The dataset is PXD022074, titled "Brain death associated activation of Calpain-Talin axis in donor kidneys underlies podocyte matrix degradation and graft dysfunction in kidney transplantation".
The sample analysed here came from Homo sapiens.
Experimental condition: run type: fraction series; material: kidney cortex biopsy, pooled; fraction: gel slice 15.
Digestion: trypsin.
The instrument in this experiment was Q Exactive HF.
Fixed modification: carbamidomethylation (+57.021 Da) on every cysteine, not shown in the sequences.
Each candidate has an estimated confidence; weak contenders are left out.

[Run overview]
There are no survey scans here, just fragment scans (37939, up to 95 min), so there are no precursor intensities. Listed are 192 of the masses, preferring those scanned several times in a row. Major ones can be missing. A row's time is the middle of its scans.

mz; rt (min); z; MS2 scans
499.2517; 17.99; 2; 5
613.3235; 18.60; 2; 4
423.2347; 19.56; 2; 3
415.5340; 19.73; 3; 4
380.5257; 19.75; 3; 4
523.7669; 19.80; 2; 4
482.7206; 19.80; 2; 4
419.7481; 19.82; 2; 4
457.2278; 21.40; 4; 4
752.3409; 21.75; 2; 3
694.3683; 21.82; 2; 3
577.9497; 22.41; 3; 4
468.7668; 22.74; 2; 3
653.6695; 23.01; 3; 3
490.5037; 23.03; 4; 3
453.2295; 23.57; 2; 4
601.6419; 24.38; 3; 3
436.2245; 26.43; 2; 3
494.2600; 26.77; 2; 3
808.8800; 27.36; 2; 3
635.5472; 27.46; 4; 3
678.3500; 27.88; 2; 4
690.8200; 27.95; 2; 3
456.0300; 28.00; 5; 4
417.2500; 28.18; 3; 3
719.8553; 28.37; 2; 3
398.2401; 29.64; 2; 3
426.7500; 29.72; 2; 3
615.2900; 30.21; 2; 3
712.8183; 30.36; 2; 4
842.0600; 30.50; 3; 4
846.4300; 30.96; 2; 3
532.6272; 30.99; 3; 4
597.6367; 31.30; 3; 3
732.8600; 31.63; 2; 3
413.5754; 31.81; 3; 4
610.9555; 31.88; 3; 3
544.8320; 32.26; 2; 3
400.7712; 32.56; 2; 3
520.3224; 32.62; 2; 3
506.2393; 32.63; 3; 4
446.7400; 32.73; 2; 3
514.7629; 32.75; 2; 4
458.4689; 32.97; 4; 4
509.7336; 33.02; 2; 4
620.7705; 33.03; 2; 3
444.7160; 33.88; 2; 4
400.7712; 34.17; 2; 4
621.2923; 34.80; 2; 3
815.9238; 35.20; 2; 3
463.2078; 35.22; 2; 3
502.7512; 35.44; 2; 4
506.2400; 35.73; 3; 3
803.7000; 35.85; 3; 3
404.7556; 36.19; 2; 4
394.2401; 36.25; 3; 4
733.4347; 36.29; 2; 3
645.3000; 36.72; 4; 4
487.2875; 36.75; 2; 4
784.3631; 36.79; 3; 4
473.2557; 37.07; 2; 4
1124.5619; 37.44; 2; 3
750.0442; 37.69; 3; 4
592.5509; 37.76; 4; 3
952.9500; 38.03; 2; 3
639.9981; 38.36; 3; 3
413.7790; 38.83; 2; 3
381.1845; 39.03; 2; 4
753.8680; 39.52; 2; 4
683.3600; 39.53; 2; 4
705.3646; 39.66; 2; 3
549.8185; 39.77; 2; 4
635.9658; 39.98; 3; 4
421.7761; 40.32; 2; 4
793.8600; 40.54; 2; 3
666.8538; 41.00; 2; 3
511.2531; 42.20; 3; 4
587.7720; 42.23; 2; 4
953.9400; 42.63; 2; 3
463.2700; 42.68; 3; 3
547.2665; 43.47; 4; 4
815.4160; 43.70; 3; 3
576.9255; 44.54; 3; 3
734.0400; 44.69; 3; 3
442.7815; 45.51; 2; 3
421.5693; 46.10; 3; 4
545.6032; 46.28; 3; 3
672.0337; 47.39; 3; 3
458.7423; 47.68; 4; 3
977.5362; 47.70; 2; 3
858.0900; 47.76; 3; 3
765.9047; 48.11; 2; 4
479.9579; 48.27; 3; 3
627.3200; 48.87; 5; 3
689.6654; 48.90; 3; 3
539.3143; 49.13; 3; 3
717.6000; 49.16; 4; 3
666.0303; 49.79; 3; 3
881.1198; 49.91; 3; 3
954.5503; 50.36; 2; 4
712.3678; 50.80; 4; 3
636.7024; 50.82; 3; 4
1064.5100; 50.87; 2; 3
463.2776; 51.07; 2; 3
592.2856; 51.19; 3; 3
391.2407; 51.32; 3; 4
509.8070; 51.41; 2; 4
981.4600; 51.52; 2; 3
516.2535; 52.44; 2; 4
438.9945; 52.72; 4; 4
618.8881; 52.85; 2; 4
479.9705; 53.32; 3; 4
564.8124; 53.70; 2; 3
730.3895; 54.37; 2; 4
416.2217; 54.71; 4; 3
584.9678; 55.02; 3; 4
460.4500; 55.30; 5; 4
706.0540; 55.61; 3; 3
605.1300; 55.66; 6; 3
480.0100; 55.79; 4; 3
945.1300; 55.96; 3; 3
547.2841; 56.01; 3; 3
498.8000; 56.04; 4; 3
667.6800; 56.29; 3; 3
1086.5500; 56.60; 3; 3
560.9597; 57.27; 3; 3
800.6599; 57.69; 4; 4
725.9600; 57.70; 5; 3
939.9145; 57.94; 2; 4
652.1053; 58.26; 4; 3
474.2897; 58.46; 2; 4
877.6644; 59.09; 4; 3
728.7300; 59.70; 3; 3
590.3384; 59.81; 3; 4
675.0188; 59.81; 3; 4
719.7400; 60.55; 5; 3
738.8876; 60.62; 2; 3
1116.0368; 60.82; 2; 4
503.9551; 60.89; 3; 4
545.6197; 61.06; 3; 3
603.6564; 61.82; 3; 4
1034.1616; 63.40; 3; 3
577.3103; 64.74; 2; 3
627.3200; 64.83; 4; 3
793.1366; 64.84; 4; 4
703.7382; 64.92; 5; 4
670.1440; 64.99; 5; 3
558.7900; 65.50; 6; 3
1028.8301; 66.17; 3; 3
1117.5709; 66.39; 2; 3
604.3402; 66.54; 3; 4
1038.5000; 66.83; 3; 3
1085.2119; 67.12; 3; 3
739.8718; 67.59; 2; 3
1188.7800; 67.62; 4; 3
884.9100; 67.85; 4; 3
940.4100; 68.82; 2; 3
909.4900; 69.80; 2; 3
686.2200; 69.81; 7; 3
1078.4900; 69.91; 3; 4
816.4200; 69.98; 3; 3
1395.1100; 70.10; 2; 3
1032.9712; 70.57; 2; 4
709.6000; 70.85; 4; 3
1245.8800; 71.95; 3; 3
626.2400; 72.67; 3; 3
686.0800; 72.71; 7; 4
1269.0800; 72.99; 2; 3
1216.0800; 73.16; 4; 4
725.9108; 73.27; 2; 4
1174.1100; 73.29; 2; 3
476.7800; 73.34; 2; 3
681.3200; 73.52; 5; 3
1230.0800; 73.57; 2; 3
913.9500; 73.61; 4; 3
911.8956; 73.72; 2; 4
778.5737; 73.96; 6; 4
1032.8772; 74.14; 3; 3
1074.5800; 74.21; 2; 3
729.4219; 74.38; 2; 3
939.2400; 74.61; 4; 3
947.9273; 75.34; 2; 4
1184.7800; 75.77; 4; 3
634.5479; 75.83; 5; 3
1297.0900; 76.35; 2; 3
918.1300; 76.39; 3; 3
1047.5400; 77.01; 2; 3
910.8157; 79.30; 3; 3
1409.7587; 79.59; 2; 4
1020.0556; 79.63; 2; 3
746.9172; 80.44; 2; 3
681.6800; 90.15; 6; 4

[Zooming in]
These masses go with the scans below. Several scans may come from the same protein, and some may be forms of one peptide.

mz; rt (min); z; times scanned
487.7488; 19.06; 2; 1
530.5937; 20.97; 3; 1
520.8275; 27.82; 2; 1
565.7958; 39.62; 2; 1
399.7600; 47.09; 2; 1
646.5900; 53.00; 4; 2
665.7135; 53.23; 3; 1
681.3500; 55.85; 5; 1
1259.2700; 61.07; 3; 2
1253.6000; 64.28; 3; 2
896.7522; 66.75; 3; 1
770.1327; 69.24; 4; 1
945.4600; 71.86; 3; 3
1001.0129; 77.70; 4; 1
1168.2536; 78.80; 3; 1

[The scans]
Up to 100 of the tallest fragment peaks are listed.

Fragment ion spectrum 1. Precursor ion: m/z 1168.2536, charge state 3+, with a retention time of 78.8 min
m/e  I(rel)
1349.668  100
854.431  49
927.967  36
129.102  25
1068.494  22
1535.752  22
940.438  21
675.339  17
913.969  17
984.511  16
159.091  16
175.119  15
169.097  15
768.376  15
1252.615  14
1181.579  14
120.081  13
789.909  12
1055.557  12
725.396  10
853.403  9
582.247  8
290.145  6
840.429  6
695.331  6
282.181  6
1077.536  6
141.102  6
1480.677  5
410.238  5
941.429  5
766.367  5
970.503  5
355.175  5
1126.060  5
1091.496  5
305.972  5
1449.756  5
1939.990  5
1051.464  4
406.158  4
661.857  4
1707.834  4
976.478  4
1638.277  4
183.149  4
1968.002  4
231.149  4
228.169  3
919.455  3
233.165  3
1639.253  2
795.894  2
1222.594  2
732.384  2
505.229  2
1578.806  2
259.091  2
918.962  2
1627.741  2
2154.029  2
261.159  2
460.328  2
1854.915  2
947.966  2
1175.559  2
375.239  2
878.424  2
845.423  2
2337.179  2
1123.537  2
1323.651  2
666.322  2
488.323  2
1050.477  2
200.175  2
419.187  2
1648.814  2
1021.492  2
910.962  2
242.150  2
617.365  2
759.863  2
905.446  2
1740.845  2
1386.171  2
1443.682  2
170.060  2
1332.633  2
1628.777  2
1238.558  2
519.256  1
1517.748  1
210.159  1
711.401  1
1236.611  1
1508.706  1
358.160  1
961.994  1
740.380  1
Leading candidate: KVFIEDVSREFVEEFIWPAIQSSALYEDR
Confidence in the match: confident
Source protein: Argininosuccinate synthase (ASS1, P00966)
Peak assignments: y1 +R at 175.119, y2 +D at 290.145, y3 +E at 419.187, y4 +Y at 582.247, y5 +L at 695.331, y6 +A at 766.367, y7 +S at 853.403, y8 +S at 940.438, y9 +Q at 1068.494, y10 +I at 1181.579, y11 +A at 1252.615, y12 +P at 1349.668, y12 2+ at 675.339, y13 +W at 1535.752, y13 2+ at 768.376, y14 +I at 1648.814, y23 2+ at 1386.171, y24 2+ +D at 1443.682, y27 2+ +FIE at 1638.277, b2 +KV at 228.169, b3 +F at 375.239, b4 +I at 488.323, b5 +E at 617.365, b6 +D at 732.384, b12 at 1449.756, b12 2+ at 725.396, b13 +E at 1578.806, b13 2+ at 789.909, b14 +E at 1707.834, b14 2+ at 854.431, b15 +F at 1854.915, b15 2+ at 927.967, b16 +I at 1968.002, b16 2+ at 984.511, b17 2+ +W at 1077.536, b18 2+ +P at 1126.060, y9-H2O at 1050.477, y9-NH3 at 1051.464, y12-NH3 at 1332.633, y12-H2O 2+ at 666.322, y13-H2O at 1517.748, y13-NH3 2+ at 759.863, b2-H2O at 210.159, b14-H2O 2+ at 845.423, b15-H2O 2+ at 918.962, b15-NH3 2+ at 919.455, a2 at 200.175, a4 at 460.328, PA-CO internal at 141.102, PA internal at 169.097, FI-CO internal at 233.165, IQ internal at 242.150, EE internal at 259.091, FI internal at 261.159, PAI internal at 282.181, WPA internal at 355.175, IED internal at 358.160, EEF internal at 406.158, PAIQ internal at 410.238, FIED internal at 505.229, F immonium at 120.081, W immonium at 159.091

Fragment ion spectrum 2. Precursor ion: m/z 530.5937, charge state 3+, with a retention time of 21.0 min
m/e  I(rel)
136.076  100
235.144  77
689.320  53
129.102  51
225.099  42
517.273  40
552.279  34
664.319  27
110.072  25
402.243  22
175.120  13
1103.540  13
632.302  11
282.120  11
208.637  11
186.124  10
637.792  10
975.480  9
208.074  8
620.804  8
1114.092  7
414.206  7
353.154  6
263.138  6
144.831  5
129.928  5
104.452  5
Leading candidate: YVSHGATGKGN(deam)DQVR
Confidence in the match: confident
Source protein: Argininosuccinate synthase (ASS1, P00966)
Peak assignments: y1 +R at 175.120, y3 +QV at 402.243, y4 +D at 517.273, y5 +N(deam) at 632.302, y6 +G at 689.320, y9 +TGK at 975.480, y11 +GA at 1103.540, y11 2+ at 552.279, y12 2+ +H at 620.804, y12 3+ at 414.206, y13 2+ +S at 664.319, b2 +YV at 263.138, a2 at 235.144, GK internal at 186.124, SH internal at 225.099, SHG internal at 282.120, SHGA internal at 353.154, H immonium at 110.072, Y immonium at 136.076

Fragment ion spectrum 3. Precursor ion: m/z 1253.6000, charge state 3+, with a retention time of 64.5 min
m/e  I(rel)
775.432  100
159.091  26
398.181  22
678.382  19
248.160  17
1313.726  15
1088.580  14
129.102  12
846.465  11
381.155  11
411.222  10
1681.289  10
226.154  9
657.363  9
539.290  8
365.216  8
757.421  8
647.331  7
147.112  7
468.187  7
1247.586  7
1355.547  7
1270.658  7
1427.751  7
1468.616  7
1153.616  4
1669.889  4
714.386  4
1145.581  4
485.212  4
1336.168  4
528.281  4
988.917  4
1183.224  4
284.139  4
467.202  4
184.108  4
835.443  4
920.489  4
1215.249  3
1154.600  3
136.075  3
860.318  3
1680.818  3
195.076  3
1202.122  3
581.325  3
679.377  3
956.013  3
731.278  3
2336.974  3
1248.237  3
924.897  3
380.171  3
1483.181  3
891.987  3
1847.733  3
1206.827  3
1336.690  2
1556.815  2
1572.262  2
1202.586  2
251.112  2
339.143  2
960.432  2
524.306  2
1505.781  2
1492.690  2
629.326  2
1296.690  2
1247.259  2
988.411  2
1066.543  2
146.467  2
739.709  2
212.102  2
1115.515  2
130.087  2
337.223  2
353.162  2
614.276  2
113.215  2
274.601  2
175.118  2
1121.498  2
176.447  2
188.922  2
Leading candidate: NPWSMDENLMHISYEAGILENPKNQAPPGLYTK isolated at M+1
Confidence in the match: likely
Alternatives: NPWSMDEN(deam)LMHISYEAGILENPKNQAPPGLYTK - unlikely
A deamidated peptide is hard to tell from a heavier isotope of the unmodified one.
Source protein: Argininosuccinate synthase (ASS1, P00966)
Peak assignments, assuming the first: y1 +K at 147.112, y2 +T at 248.160, y3 +Y at 411.222, y4 +L at 524.306, y5 +G at 581.325, y6 +P at 678.382, y7 +P at 775.432, y8 +A at 846.465, y10 +NQ at 1088.580, y12 +PK at 1313.726, y12 2+ at 657.363, y13 +N at 1427.751, y13 2+ at 714.386, y14 +E at 1556.815, y15 +L at 1669.889, y15 2+ at 835.443, y16 2+ +I at 891.987, y17 2+ +G at 920.489, y18 2+ +A at 956.013, y21 2+ +SYE at 1145.581, y22 2+ +I at 1202.122, y23 2+ +H at 1270.658, y24 2+ +M at 1336.168, y30 2+ at 1680.818, y32 3+ +PW at 1215.249, b2 +NP at 212.102, b3 +W at 398.181, b4 +S at 485.212, b6 +MD at 731.278, b7 +E at 860.318, b11 at 1355.547, b12 +I at 1468.616, b17 2+ at 988.411, y1-H2O at 129.102, y1-NH3 at 130.087, y7-H2O at 757.421, y12-NH3 at 1296.690, b2-NH3 at 195.076, b3-H2O at 380.171, b3-NH3 at 381.155, b4-H2O at 467.202, b4-NH3 at 468.187, b26-H2O 2+ at 1483.181, a2 at 184.108, p-H2O 3+ at 1247.259, p-NH3 3+ at 1247.586, PK internal at 226.154, PW internal at 284.139, PPGL internal at 365.216, PPGLY internal at 528.281, PKNQA internal at 539.290, PPGLYT internal at 629.326, Y immonium at 136.075, W immonium at 159.091, b17 2+ iso1 at 988.917

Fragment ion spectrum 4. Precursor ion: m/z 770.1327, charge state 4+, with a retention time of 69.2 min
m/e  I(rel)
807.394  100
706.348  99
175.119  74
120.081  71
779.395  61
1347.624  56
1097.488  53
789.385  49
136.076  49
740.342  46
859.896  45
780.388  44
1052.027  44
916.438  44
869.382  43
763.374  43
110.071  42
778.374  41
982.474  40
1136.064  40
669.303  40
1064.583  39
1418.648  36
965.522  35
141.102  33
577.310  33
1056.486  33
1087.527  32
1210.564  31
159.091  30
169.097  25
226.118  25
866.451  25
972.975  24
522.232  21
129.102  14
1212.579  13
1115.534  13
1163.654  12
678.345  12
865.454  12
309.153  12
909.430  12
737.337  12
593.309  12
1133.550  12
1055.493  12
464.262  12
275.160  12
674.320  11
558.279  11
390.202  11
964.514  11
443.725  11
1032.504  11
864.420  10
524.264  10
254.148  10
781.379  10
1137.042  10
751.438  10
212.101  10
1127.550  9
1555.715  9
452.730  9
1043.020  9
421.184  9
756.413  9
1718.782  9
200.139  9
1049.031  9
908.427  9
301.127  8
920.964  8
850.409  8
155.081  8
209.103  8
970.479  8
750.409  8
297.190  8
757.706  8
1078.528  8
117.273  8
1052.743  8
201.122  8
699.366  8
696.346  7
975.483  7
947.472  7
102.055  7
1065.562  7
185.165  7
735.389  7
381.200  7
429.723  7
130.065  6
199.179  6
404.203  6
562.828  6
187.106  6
Leading candidate: SRGIYETPAGTILYHAHLDIEAFTMDR
Confidence in the match: confident
Source protein: Argininosuccinate synthase (ASS1, P00966)
Peak assignments: y1 +R at 175.119, y3 +MD at 421.184, y4 +T at 522.232, y5 +F at 669.303, y6 +A at 740.342, y7 +E at 869.382, y8 +I at 982.474, y9 +D at 1097.488, y10 +L at 1210.564, y11 +H at 1347.624, y11 2+ at 674.320, y12 +A at 1418.648, y13 +H at 1555.715, y13 2+ at 778.374, y14 +Y at 1718.782, y14 2+ at 859.896, y15 2+ +L at 916.438, y16 2+ +I at 972.975, y18 2+ +GT at 1052.027, y19 2+ +A at 1087.527, y20 2+ +P at 1136.064, y20 3+ at 757.706, b5 at 577.310, b6 +E at 706.348, b7 +T at 807.394, b7 2+ at 404.203, b8 2+ +P at 452.730, b9 +A at 975.483, b10 +G at 1032.504, b11 +T at 1133.550, b19 3+ at 699.366, y18-H2O 2+ at 1043.020, y19-H2O 2+ at 1078.528, y20-NH3 2+ at 1127.550, b7-H2O at 789.385, b8-H2O 2+ at 443.725, b11-H2O at 1115.534, b11-H2O 2+ at 558.279, a7 at 779.395, PA-CO internal at 141.102, PA internal at 169.097, HA internal at 209.103, PAG internal at 226.118, YH internal at 301.127, E immonium at 102.055, H immonium at 110.071, F immonium at 120.081, Y immonium at 136.076

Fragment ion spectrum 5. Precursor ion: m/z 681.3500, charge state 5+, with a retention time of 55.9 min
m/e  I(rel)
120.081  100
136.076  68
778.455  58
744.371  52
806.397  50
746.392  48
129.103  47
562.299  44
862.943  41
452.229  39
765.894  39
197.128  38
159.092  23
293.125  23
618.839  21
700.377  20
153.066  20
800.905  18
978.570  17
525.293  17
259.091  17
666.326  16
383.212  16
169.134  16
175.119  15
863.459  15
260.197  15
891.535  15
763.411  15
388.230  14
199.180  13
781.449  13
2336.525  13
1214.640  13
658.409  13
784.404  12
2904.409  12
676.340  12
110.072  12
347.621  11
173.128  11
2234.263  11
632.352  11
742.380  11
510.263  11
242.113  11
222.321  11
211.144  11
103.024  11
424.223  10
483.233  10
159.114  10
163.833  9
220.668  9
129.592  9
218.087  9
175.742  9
Leading candidate: VTNVKDGTTHQTSLELFMYLNEVAGKHGVGR isolated at M+1
Confidence in the match: probable
Source protein: Argininosuccinate synthase (ASS1, P00966)
Peak assignments: y1 +R at 175.119, y4 +GVG at 388.230, y5 +H at 525.293, y8 +AGK at 781.449, y11 2+ +NEV at 562.299, y12 2+ +L at 618.839, y13 2+ +Y at 700.377, y14 2+ +M at 765.894, b15 2+ at 806.397, b16 2+ +L at 862.943, b13-H2O 2+ at 676.340, a2 at 173.128, H immonium at 110.072, F immonium at 120.081, Y immonium at 136.076

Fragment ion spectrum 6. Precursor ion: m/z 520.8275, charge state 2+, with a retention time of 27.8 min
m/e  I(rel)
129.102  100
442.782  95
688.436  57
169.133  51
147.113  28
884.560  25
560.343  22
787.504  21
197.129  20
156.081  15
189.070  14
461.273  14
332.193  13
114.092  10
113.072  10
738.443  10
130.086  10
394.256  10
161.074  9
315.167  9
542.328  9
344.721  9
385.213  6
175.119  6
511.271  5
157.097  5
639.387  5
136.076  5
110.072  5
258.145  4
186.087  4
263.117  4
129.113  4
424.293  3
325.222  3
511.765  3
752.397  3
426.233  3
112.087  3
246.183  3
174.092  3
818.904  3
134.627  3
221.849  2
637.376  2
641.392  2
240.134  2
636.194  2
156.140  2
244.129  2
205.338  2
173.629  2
Leading candidate: GVPVKVTNVK
Confidence in the match: confident
Source protein: Argininosuccinate synthase (ASS1, P00966)
Peak assignments: y1 +K at 147.113, y2 +V at 246.183, y4 +TN at 461.273, y5 +V at 560.343, y6 +K at 688.436, y6 2+ at 344.721, y7 +V at 787.504, y7 2+ at 394.256, y8 +P at 884.560, y8 2+ at 442.782, b2 +GV at 157.097, y1-NH3 at 130.086, y5-H2O at 542.328, a2 at 129.102, VP-CO internal at 169.133, VP internal at 197.129, VTN internal at 315.167, PVK internal at 325.222, VPVK internal at 424.293, PVKVTN internal at 639.387

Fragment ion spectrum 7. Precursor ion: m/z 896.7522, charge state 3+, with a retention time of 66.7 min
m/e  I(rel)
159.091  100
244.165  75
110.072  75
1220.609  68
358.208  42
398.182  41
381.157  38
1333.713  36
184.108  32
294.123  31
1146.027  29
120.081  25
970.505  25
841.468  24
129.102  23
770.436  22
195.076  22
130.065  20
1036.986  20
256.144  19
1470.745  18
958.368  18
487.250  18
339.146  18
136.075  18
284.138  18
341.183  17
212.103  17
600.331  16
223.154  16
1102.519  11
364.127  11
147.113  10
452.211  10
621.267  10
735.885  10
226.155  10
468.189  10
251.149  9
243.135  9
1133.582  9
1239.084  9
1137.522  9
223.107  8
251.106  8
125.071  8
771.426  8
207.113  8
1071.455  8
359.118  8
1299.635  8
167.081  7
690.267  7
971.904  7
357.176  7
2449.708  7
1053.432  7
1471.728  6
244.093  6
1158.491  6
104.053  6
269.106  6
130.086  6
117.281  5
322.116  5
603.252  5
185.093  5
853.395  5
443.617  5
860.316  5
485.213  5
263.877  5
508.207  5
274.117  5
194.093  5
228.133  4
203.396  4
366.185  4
Leading candidate: NPWSMDENLMHISYEAGILENPK
Confidence in the match: confident
Source protein: Argininosuccinate synthase (ASS1, P00966)
Peak assignments: y1 +K at 147.113, y2 +P at 244.165, y3 +N at 358.208, y4 +E at 487.250, y5 +L at 600.331, y7 +GI at 770.436, y8 +A at 841.468, y9 +E at 970.505, y10 +Y at 1133.582, y11 +S at 1220.609, y12 +I at 1333.713, y13 +H at 1470.745, y13 2+ at 735.885, y18 2+ at 1036.986, y19 2+ +M at 1102.519, y20 2+ +S at 1146.027, y21 2+ +W at 1239.084, b2 +NP at 212.103, b3 +W at 398.182, b4 +S at 485.213, b7 +MDE at 860.316, y1-H2O at 129.102, y1-NH3 at 130.086, y2-H2O at 226.155, y3-NH3 at 341.183, y20-NH3 2+ at 1137.522, b2-H2O at 194.093, b2-NH3 at 195.076, b3-NH3 at 381.157, b4-NH3 at 468.189, a2 at 184.108, HI-CO internal at 223.154, NL internal at 228.133, LE internal at 243.135, EN internal at 244.093, HI internal at 251.149, PW-CO internal at 256.144, MH internal at 269.106, WS internal at 274.117, PW internal at 284.138, ENL internal at 357.176, DEN internal at 359.118, M immonium at 104.053, H immonium at 110.072, Y immonium at 136.075, W immonium at 159.091

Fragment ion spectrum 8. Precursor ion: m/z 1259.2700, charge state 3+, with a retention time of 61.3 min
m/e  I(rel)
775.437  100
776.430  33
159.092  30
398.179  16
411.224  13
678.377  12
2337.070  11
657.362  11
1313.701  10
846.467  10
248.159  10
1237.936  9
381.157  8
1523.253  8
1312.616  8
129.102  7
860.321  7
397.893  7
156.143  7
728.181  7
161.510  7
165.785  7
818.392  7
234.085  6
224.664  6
Leading candidate: NPWSMDENLM(ox)HISYEAGILENPKNQAPPGLYTK isolated at M+2
Confidence in the match: possible
Alternatives: NPWSMDENLM(ox)HISYEAGILEN(deam)PKNQAPPGLYTK isolated at M+1 - unlikely; NPWSMDEN(deam)LM(ox)HISYEAGILENPKNQAPPGLYTK isolated at M+1 - unlikely; NPWSM(ox)DENLMHISYEAGILENPKNQAPPGLYTK isolated at M+2 - unlikely
Source protein: Argininosuccinate synthase (ASS1, P00966)
Peak assignments, assuming the first: y2 +TK at 248.159, y3 +Y at 411.224, y6 +PGL at 678.377, y7 +P at 775.437, y8 +A at 846.467, y12 at 1313.701, y12 2+ at 657.362, b3 +NPW at 398.179, b7 at 860.321, y1-H2O at 129.102, b3-NH3 at 381.157, W immonium at 159.092

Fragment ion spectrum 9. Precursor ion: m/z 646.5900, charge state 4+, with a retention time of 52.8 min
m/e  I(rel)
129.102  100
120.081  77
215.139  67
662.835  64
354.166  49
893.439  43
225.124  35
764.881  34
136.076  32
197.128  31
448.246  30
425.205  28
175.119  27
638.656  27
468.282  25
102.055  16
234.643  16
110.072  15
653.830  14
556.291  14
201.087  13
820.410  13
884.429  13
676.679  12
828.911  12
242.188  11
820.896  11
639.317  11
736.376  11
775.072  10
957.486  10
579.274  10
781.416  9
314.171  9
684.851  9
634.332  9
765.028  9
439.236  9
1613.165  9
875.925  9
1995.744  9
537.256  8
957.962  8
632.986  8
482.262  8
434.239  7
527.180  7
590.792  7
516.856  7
Leading candidate: ELEALLKEQGFGGVTDAIGADHRR isolated at M+1
Confidence in the match: probable
Source protein: Dihydroorotate dehydrogenase (quinone), mitochondrial (DHODH, Q02127)
Peak assignments: y1 +R at 175.119, y3 +HR at 468.282, y3 2+ at 234.643, y8 2+ at 448.246, y12 2+ at 634.332, y13 2+ +G at 662.835, y14 2+ +F at 736.376, y15 2+ +G at 764.881, y16 2+ +Q at 828.911, y17 2+ +E at 893.439, y18 2+ +K at 957.486, y18 3+ at 638.656, b5 at 556.291, y8-H2O 2+ at 439.236, y13-H2O 2+ at 653.830, y16-NH3 2+ at 820.410, y17-H2O 2+ at 884.429, b2-H2O at 225.124, b3-H2O at 354.166, b4-H2O at 425.205, a1 at 102.055, a2 at 215.139, EA internal at 201.087, LK internal at 242.188, LEA internal at 314.171, H immonium at 110.072, F immonium at 120.081

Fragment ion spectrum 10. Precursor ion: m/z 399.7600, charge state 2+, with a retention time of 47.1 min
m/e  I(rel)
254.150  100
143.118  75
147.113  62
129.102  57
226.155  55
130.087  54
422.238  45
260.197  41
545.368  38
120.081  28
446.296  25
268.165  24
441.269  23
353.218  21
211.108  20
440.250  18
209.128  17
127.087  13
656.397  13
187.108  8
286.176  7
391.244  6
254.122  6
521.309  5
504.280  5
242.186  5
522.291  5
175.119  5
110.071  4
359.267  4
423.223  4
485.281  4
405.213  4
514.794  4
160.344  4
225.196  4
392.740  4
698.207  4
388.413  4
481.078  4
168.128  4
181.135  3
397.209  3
Leading candidate: (+26)-VQVSVLK
Confidence in the match: probable
Source protein: Argininosuccinate synthase (ASS1, P00966)
Peak assignments: y1 +K at 147.113, y2 +L at 260.197, y3 +V at 359.267, y4 +S at 446.296, y5 +V at 545.368, b2 +(+26)-VQ at 254.150, b3 +V at 353.218, b4 +S at 440.250, y1-H2O at 129.102, y1-NH3 at 130.087, y2-H2O at 242.186, y6-NH3 at 656.397, b4-H2O at 422.238, b4-NH3 at 423.223, b5-H2O at 521.309, b5-NH3 at 522.291, a2 at 226.155, p-NH3 2+ at 391.244, VS internal at 187.108, VSV-H2O internal at 268.165, VSV internal at 286.176

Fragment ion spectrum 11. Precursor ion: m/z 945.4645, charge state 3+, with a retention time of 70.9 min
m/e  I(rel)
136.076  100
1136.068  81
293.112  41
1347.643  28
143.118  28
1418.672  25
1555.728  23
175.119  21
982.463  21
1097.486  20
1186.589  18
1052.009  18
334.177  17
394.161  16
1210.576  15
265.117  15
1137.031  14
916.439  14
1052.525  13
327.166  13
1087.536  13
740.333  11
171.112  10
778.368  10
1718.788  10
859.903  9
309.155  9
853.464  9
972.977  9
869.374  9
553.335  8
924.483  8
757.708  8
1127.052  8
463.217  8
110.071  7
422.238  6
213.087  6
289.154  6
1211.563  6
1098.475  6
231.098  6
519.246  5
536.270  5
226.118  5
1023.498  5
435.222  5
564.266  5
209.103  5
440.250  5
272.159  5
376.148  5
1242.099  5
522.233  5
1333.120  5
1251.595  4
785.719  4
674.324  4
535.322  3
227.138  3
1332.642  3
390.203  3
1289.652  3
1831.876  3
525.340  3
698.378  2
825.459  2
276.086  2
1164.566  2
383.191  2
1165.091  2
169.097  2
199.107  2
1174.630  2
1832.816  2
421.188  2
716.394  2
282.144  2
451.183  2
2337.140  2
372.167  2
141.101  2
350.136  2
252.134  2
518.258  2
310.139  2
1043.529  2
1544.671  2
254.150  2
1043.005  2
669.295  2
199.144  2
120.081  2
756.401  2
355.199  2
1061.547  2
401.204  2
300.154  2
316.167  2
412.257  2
Relative to scan 4, the neutral mass is about 243.13 Da lighter. Recurring here: that scan's y13 2+, y14, y14 2+, y15 2+, y16 2+, y18 2+, y19 2+ and y20 2+. Shifted by that mass: that scan's b5 to 334.177 (b3 here), b6 to 463.217 (b4 here), b7 to 564.266 (b5 here).
Leading candidate: GIYETPAGTILYHAHLDIEAFTMDR
Confidence in the match: confident
Source protein: Argininosuccinate synthase (ASS1, P00966)
Peak assignments: y1 +R at 175.119, y3 +MD at 421.188, y4 +T at 522.233, y5 +F at 669.295, y6 +A at 740.333, y7 +E at 869.374, y8 +I at 982.463, y9 +D at 1097.486, y10 +L at 1210.576, y11 +H at 1347.643, y11 2+ at 674.324, y12 +A at 1418.672, y13 +H at 1555.728, y13 2+ at 778.368, y14 +Y at 1718.788, y14 2+ at 859.903, y15 +L at 1831.876, y15 2+ at 916.439, y16 2+ +I at 972.977, y17 2+ +T at 1023.498, y18 2+ +G at 1052.009, y19 2+ +A at 1087.536, y20 2+ +P at 1136.068, y21 2+ +T at 1186.589, y23 2+ +YE at 1332.642, b2 +GI at 171.112, b3 +Y at 334.177, b4 +E at 463.217, b5 +T at 564.266, y18-H2O 2+ at 1043.005, y20-H2O 2+ at 1127.052, y22-H2O 2+ at 1242.099, b3-H2O at 316.167, a2 at 143.118, a4 at 435.222, a5 at 536.270, PA-CO internal at 141.101, PA internal at 169.097, TP internal at 199.107, HA internal at 209.103, ET-H2O internal at 213.087, PAG internal at 226.118, ET internal at 231.098, GTI-H2O internal at 254.150, YE-CO internal at 265.117, GTI internal at 272.159, YE internal at 293.112, TPAG internal at 327.166, YHA internal at 372.167, YET-H2O internal at 376.148, YET internal at 394.161, PAGTI internal at 440.250, PAGTIL internal at 553.335, H immonium at 110.071, F immonium at 120.081, Y immonium at 136.076

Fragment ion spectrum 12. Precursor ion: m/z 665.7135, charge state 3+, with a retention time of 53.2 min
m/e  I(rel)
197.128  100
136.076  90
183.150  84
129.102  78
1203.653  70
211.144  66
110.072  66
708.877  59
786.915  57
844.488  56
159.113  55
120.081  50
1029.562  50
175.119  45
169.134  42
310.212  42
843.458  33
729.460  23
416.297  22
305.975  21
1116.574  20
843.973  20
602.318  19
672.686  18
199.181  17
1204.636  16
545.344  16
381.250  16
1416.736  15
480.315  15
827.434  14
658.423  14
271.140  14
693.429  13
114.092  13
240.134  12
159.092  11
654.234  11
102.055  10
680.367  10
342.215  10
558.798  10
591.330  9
Leading candidate: VPIIGVGGVSSGQDALEKIR
Confidence in the match: confident
Source protein: Dihydroorotate dehydrogenase (quinone), mitochondrial (DHODH, Q02127)
Peak assignments: y1 +R at 175.119, y3 +KI at 416.297, y4 +E at 545.344, y5 +L at 658.423, y6 +A at 729.460, y7 +D at 844.488, y9 +GQ at 1029.562, y10 2+ +S at 558.798, y11 +S at 1203.653, y11 2+ at 602.318, y13 2+ +GV at 680.367, y14 +G at 1416.736, y14 2+ at 708.877, y16 2+ +GV at 786.915, y17 2+ +I at 843.458, b2 +VP at 197.128, b3 +I at 310.212, b5 +IG at 480.315, b8 +VGG at 693.429, a2 at 169.134, PI-CO internal at 183.150, PI internal at 211.144, GVGG internal at 271.140, PIIG internal at 381.250, E immonium at 102.055

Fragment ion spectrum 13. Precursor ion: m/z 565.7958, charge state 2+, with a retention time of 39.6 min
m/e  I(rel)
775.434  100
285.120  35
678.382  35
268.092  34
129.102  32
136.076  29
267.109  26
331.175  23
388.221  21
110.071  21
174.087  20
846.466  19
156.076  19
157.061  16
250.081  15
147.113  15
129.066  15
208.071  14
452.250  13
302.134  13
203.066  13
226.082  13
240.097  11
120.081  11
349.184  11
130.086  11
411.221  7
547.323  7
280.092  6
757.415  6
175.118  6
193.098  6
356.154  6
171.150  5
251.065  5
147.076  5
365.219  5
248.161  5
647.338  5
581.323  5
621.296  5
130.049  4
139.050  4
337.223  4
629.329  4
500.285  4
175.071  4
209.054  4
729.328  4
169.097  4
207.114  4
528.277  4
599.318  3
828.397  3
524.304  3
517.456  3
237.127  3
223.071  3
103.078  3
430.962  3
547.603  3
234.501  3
Leading candidate: (ac)-NQAPPGLYTK
Confidence in the match: probable
Source protein: Argininosuccinate synthase (ASS1, P00966)
Peak assignments: y1 +K at 147.113, y2 +T at 248.161, y3 +Y at 411.221, y4 +L at 524.304, y5 +G at 581.323, y6 +P at 678.382, y7 +P at 775.434, y7 2+ at 388.221, y8 +A at 846.466, b1 +(ac)-N at 157.061, b2 +Q at 285.120, b3 +A at 356.154, y1-H2O at 129.102, y1-NH3 at 130.086, y6-NH3 2+ at 331.175, y7-H2O at 757.415, b2-H2O at 267.109, b2-NH3 at 268.092, a1 at 129.066, AP internal at 169.097, PPGL internal at 365.219, PPGLY internal at 528.277, PPGLYT internal at 629.329, Y immonium at 136.076

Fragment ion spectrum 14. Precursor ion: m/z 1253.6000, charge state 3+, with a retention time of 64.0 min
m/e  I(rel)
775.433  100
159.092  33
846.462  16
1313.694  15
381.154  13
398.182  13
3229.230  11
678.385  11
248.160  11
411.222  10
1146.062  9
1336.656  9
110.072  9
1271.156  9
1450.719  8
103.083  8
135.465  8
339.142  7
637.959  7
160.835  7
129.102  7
Leading candidate: NPWSMDENLMHISYEAGILENPKN(deam)QAPPGLYTK
Confidence in the match: unlikely
Alternatives: NPWSMDENLMHISYEAGILEN(deam)PKNQAPPGLYTK - unlikely; NPWSMDENLMHISYEAGILENPKNQ(deam)APPGLYTK - unlikely; NPWSMDENLMHISYEAGILENPKNQAPPGLYTK isolated at M+1 - unlikely
Source protein: Argininosuccinate synthase (ASS1, P00966), if the peptide is right
Peak assignments, assuming the first: y2 +TK at 248.160, y3 +Y at 411.222, y6 +PGL at 678.385, y7 +P at 775.433, y8 +A at 846.462, y21 2+ at 1146.062, y23 2+ +HI at 1271.156, y24 2+ +M at 1336.656, b3 +NPW at 398.182, y1-H2O at 129.102, b3-NH3 at 381.154, H immonium at 110.072, W immonium at 159.092

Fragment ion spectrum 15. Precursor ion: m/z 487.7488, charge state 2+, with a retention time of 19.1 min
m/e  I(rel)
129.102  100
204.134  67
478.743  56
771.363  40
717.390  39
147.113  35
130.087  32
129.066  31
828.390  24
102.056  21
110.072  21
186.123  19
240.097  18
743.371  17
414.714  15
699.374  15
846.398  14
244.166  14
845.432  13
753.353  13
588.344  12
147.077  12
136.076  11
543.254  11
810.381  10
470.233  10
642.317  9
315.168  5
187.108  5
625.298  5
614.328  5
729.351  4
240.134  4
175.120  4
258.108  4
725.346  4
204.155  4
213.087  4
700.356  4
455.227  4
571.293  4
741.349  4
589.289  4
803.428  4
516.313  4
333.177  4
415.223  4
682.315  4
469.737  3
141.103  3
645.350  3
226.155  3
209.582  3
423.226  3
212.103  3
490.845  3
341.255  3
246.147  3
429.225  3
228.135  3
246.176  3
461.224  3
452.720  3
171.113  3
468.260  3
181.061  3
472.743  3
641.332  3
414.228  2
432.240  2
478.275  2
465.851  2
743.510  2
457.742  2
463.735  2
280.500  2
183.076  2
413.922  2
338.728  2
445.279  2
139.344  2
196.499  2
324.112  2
Leading candidate: (ac)-SQERVEGK
Confidence in the match: probable
Source protein: Argininosuccinate synthase (ASS1, P00966)
Peak assignments: y1 +K at 147.113, y2 +G at 204.134, y3 +E at 333.177, y4 +V at 432.240, y5 +R at 588.344, y6 +E at 717.390, y7 +Q at 845.432, y7 2+ at 423.226, b2 +(ac)-SQ at 258.108, b4 +ER at 543.254, b5 +V at 642.317, b6 +E at 771.363, b7 +G at 828.390, y1-H2O at 129.102, y1-NH3 at 130.087, y2-H2O at 186.123, y2-NH3 at 187.108, y3-H2O at 315.168, y4-H2O at 414.228, y4-NH3 at 415.223, y6-H2O at 699.374, y6-NH3 at 700.356, y7-NH3 2+ at 414.714, b2-H2O at 240.097, b5-NH3 at 625.298, b6-H2O at 753.353, b7-H2O at 810.381, a1 at 102.056, a5 at 614.328, a6 at 743.371, p-H2O 2+ at 478.743

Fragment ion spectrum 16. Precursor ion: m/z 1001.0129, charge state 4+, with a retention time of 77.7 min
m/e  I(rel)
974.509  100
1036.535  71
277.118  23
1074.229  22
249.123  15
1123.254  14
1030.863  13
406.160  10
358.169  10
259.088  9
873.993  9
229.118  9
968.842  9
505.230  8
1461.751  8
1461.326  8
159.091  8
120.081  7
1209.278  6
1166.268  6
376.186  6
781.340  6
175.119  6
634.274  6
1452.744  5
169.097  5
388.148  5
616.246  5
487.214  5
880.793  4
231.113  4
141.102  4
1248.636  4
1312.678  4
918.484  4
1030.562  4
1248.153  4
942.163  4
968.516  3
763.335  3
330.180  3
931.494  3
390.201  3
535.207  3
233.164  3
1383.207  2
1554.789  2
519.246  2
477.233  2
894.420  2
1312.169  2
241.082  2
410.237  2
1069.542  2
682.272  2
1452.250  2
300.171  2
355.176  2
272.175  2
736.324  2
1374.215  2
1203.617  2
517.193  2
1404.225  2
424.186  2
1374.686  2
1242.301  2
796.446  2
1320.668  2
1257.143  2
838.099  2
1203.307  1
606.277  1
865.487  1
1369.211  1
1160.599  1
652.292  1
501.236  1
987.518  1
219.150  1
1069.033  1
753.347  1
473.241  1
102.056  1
Leading candidate: EFVEEFIWPAIQSSALYEDRYLLGTSLARPCIAR
Confidence in the match: probable
Source protein: Argininosuccinate synthase (ASS1, P00966)
Peak assignments: y1 +R at 175.119, y15 2+ at 873.993, y16 2+ +D at 931.494, y22 3+ at 838.099, y23 2+ +Q at 1320.668, y23 3+ at 880.793, y24 3+ +I at 918.484, y25 3+ +A at 942.163, y26 3+ +P at 974.509, y27 3+ +W at 1036.535, y28 3+ +I at 1074.229, y29 3+ +F at 1123.254, y30 3+ +E at 1166.268, y31 3+ +E at 1209.278, y32 3+ +V at 1242.301, b2 +EF at 277.118, b3 +V at 376.186, b4 +E at 505.230, b5 +E at 634.274, b6 +F at 781.340, b7 +I at 894.420, y15-NH3 2+ at 865.487, y17-NH3 2+ at 987.518, y18-NH3 2+ at 1069.033, y20-H2O 2+ at 1160.599, y22-NH3 2+ at 1248.153, y23-NH3 2+ at 1312.169, y25-NH3 2+ at 1404.225, y26-H2O 2+ at 1452.250, y26-NH3 2+ at 1452.744, b3-H2O at 358.169, b4-H2O at 487.214, b6-H2O at 763.335, a1 at 102.056, a2 at 249.123, a4 at 477.233, a5 at 606.277, a6 at 753.347, PA-CO internal at 141.102, PA internal at 169.097, VE internal at 229.118, IW-CO internal at 272.175, IW internal at 300.171, WPA internal at 355.176, EEF-H2O internal at 388.148, EFI internal at 390.201, EEF internal at 406.160, PAIQ internal at 410.237, EEFI internal at 519.246, F immonium at 120.081, W immonium at 159.091, y18-NH3 2+ iso1 at 1069.542, y23-NH3 2+ iso1 at 1312.678

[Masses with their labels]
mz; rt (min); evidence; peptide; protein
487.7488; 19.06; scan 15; (ac)-SQERVEGK; ASS1
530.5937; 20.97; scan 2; YVSHGATGKGN(deam)DQVR; ASS1
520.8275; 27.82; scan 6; GVPVKVTNVK; ASS1
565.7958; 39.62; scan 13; (ac)-NQAPPGLYTK; ASS1
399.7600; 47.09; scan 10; (+26)-VQVSVLK; ASS1
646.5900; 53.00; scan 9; ELEALLKEQGFGGVTDAIGADHRR isolated at M+1; DHODH
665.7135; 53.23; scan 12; VPIIGVGGVSSGQDALEKIR; DHODH
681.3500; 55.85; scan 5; VTNVKDGTTHQTSLELFMYLNEVAGKHGVGR isolated at M+1; ASS1
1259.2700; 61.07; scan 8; NPWSMDENLM(ox)HISYEAGILENPKNQAPPGLYTK isolated at M+2 (modification uncertain); ASS1
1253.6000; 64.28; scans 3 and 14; NPWSMDENLMHISYEAGILENPKNQAPPGLYTK isolated at M+1 (uncertain); ASS1
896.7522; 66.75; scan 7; NPWSMDENLMHISYEAGILENPK; ASS1
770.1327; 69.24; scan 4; SRGIYETPAGTILYHAHLDIEAFTMDR; ASS1
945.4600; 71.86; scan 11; GIYETPAGTILYHAHLDIEAFTMDR; ASS1
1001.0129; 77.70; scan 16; EFVEEFIWPAIQSSALYEDRYLLGTSLARPCIAR; ASS1
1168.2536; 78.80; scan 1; KVFIEDVSREFVEEFIWPAIQSSALYEDR; ASS1

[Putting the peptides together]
- Scans 1, 2, 3, 4, 5, 6, 7, 8, 10, 11, 13, 15 and 16: 12 peptides of Argininosuccinate synthase (ASS1, P00966). These scans cover residues 58-100, 113-127, 177-209, 230-265, 278-304 and 341-355 of its 412 residues. Scan 14 may belong here too.
- Scans 9 and 12: 2 peptides of Dihydroorotate dehydrogenase (quinone), mitochondrial (DHODH, Q02127). These scans cover residues 327-346 and 372-395 of its 395 residues.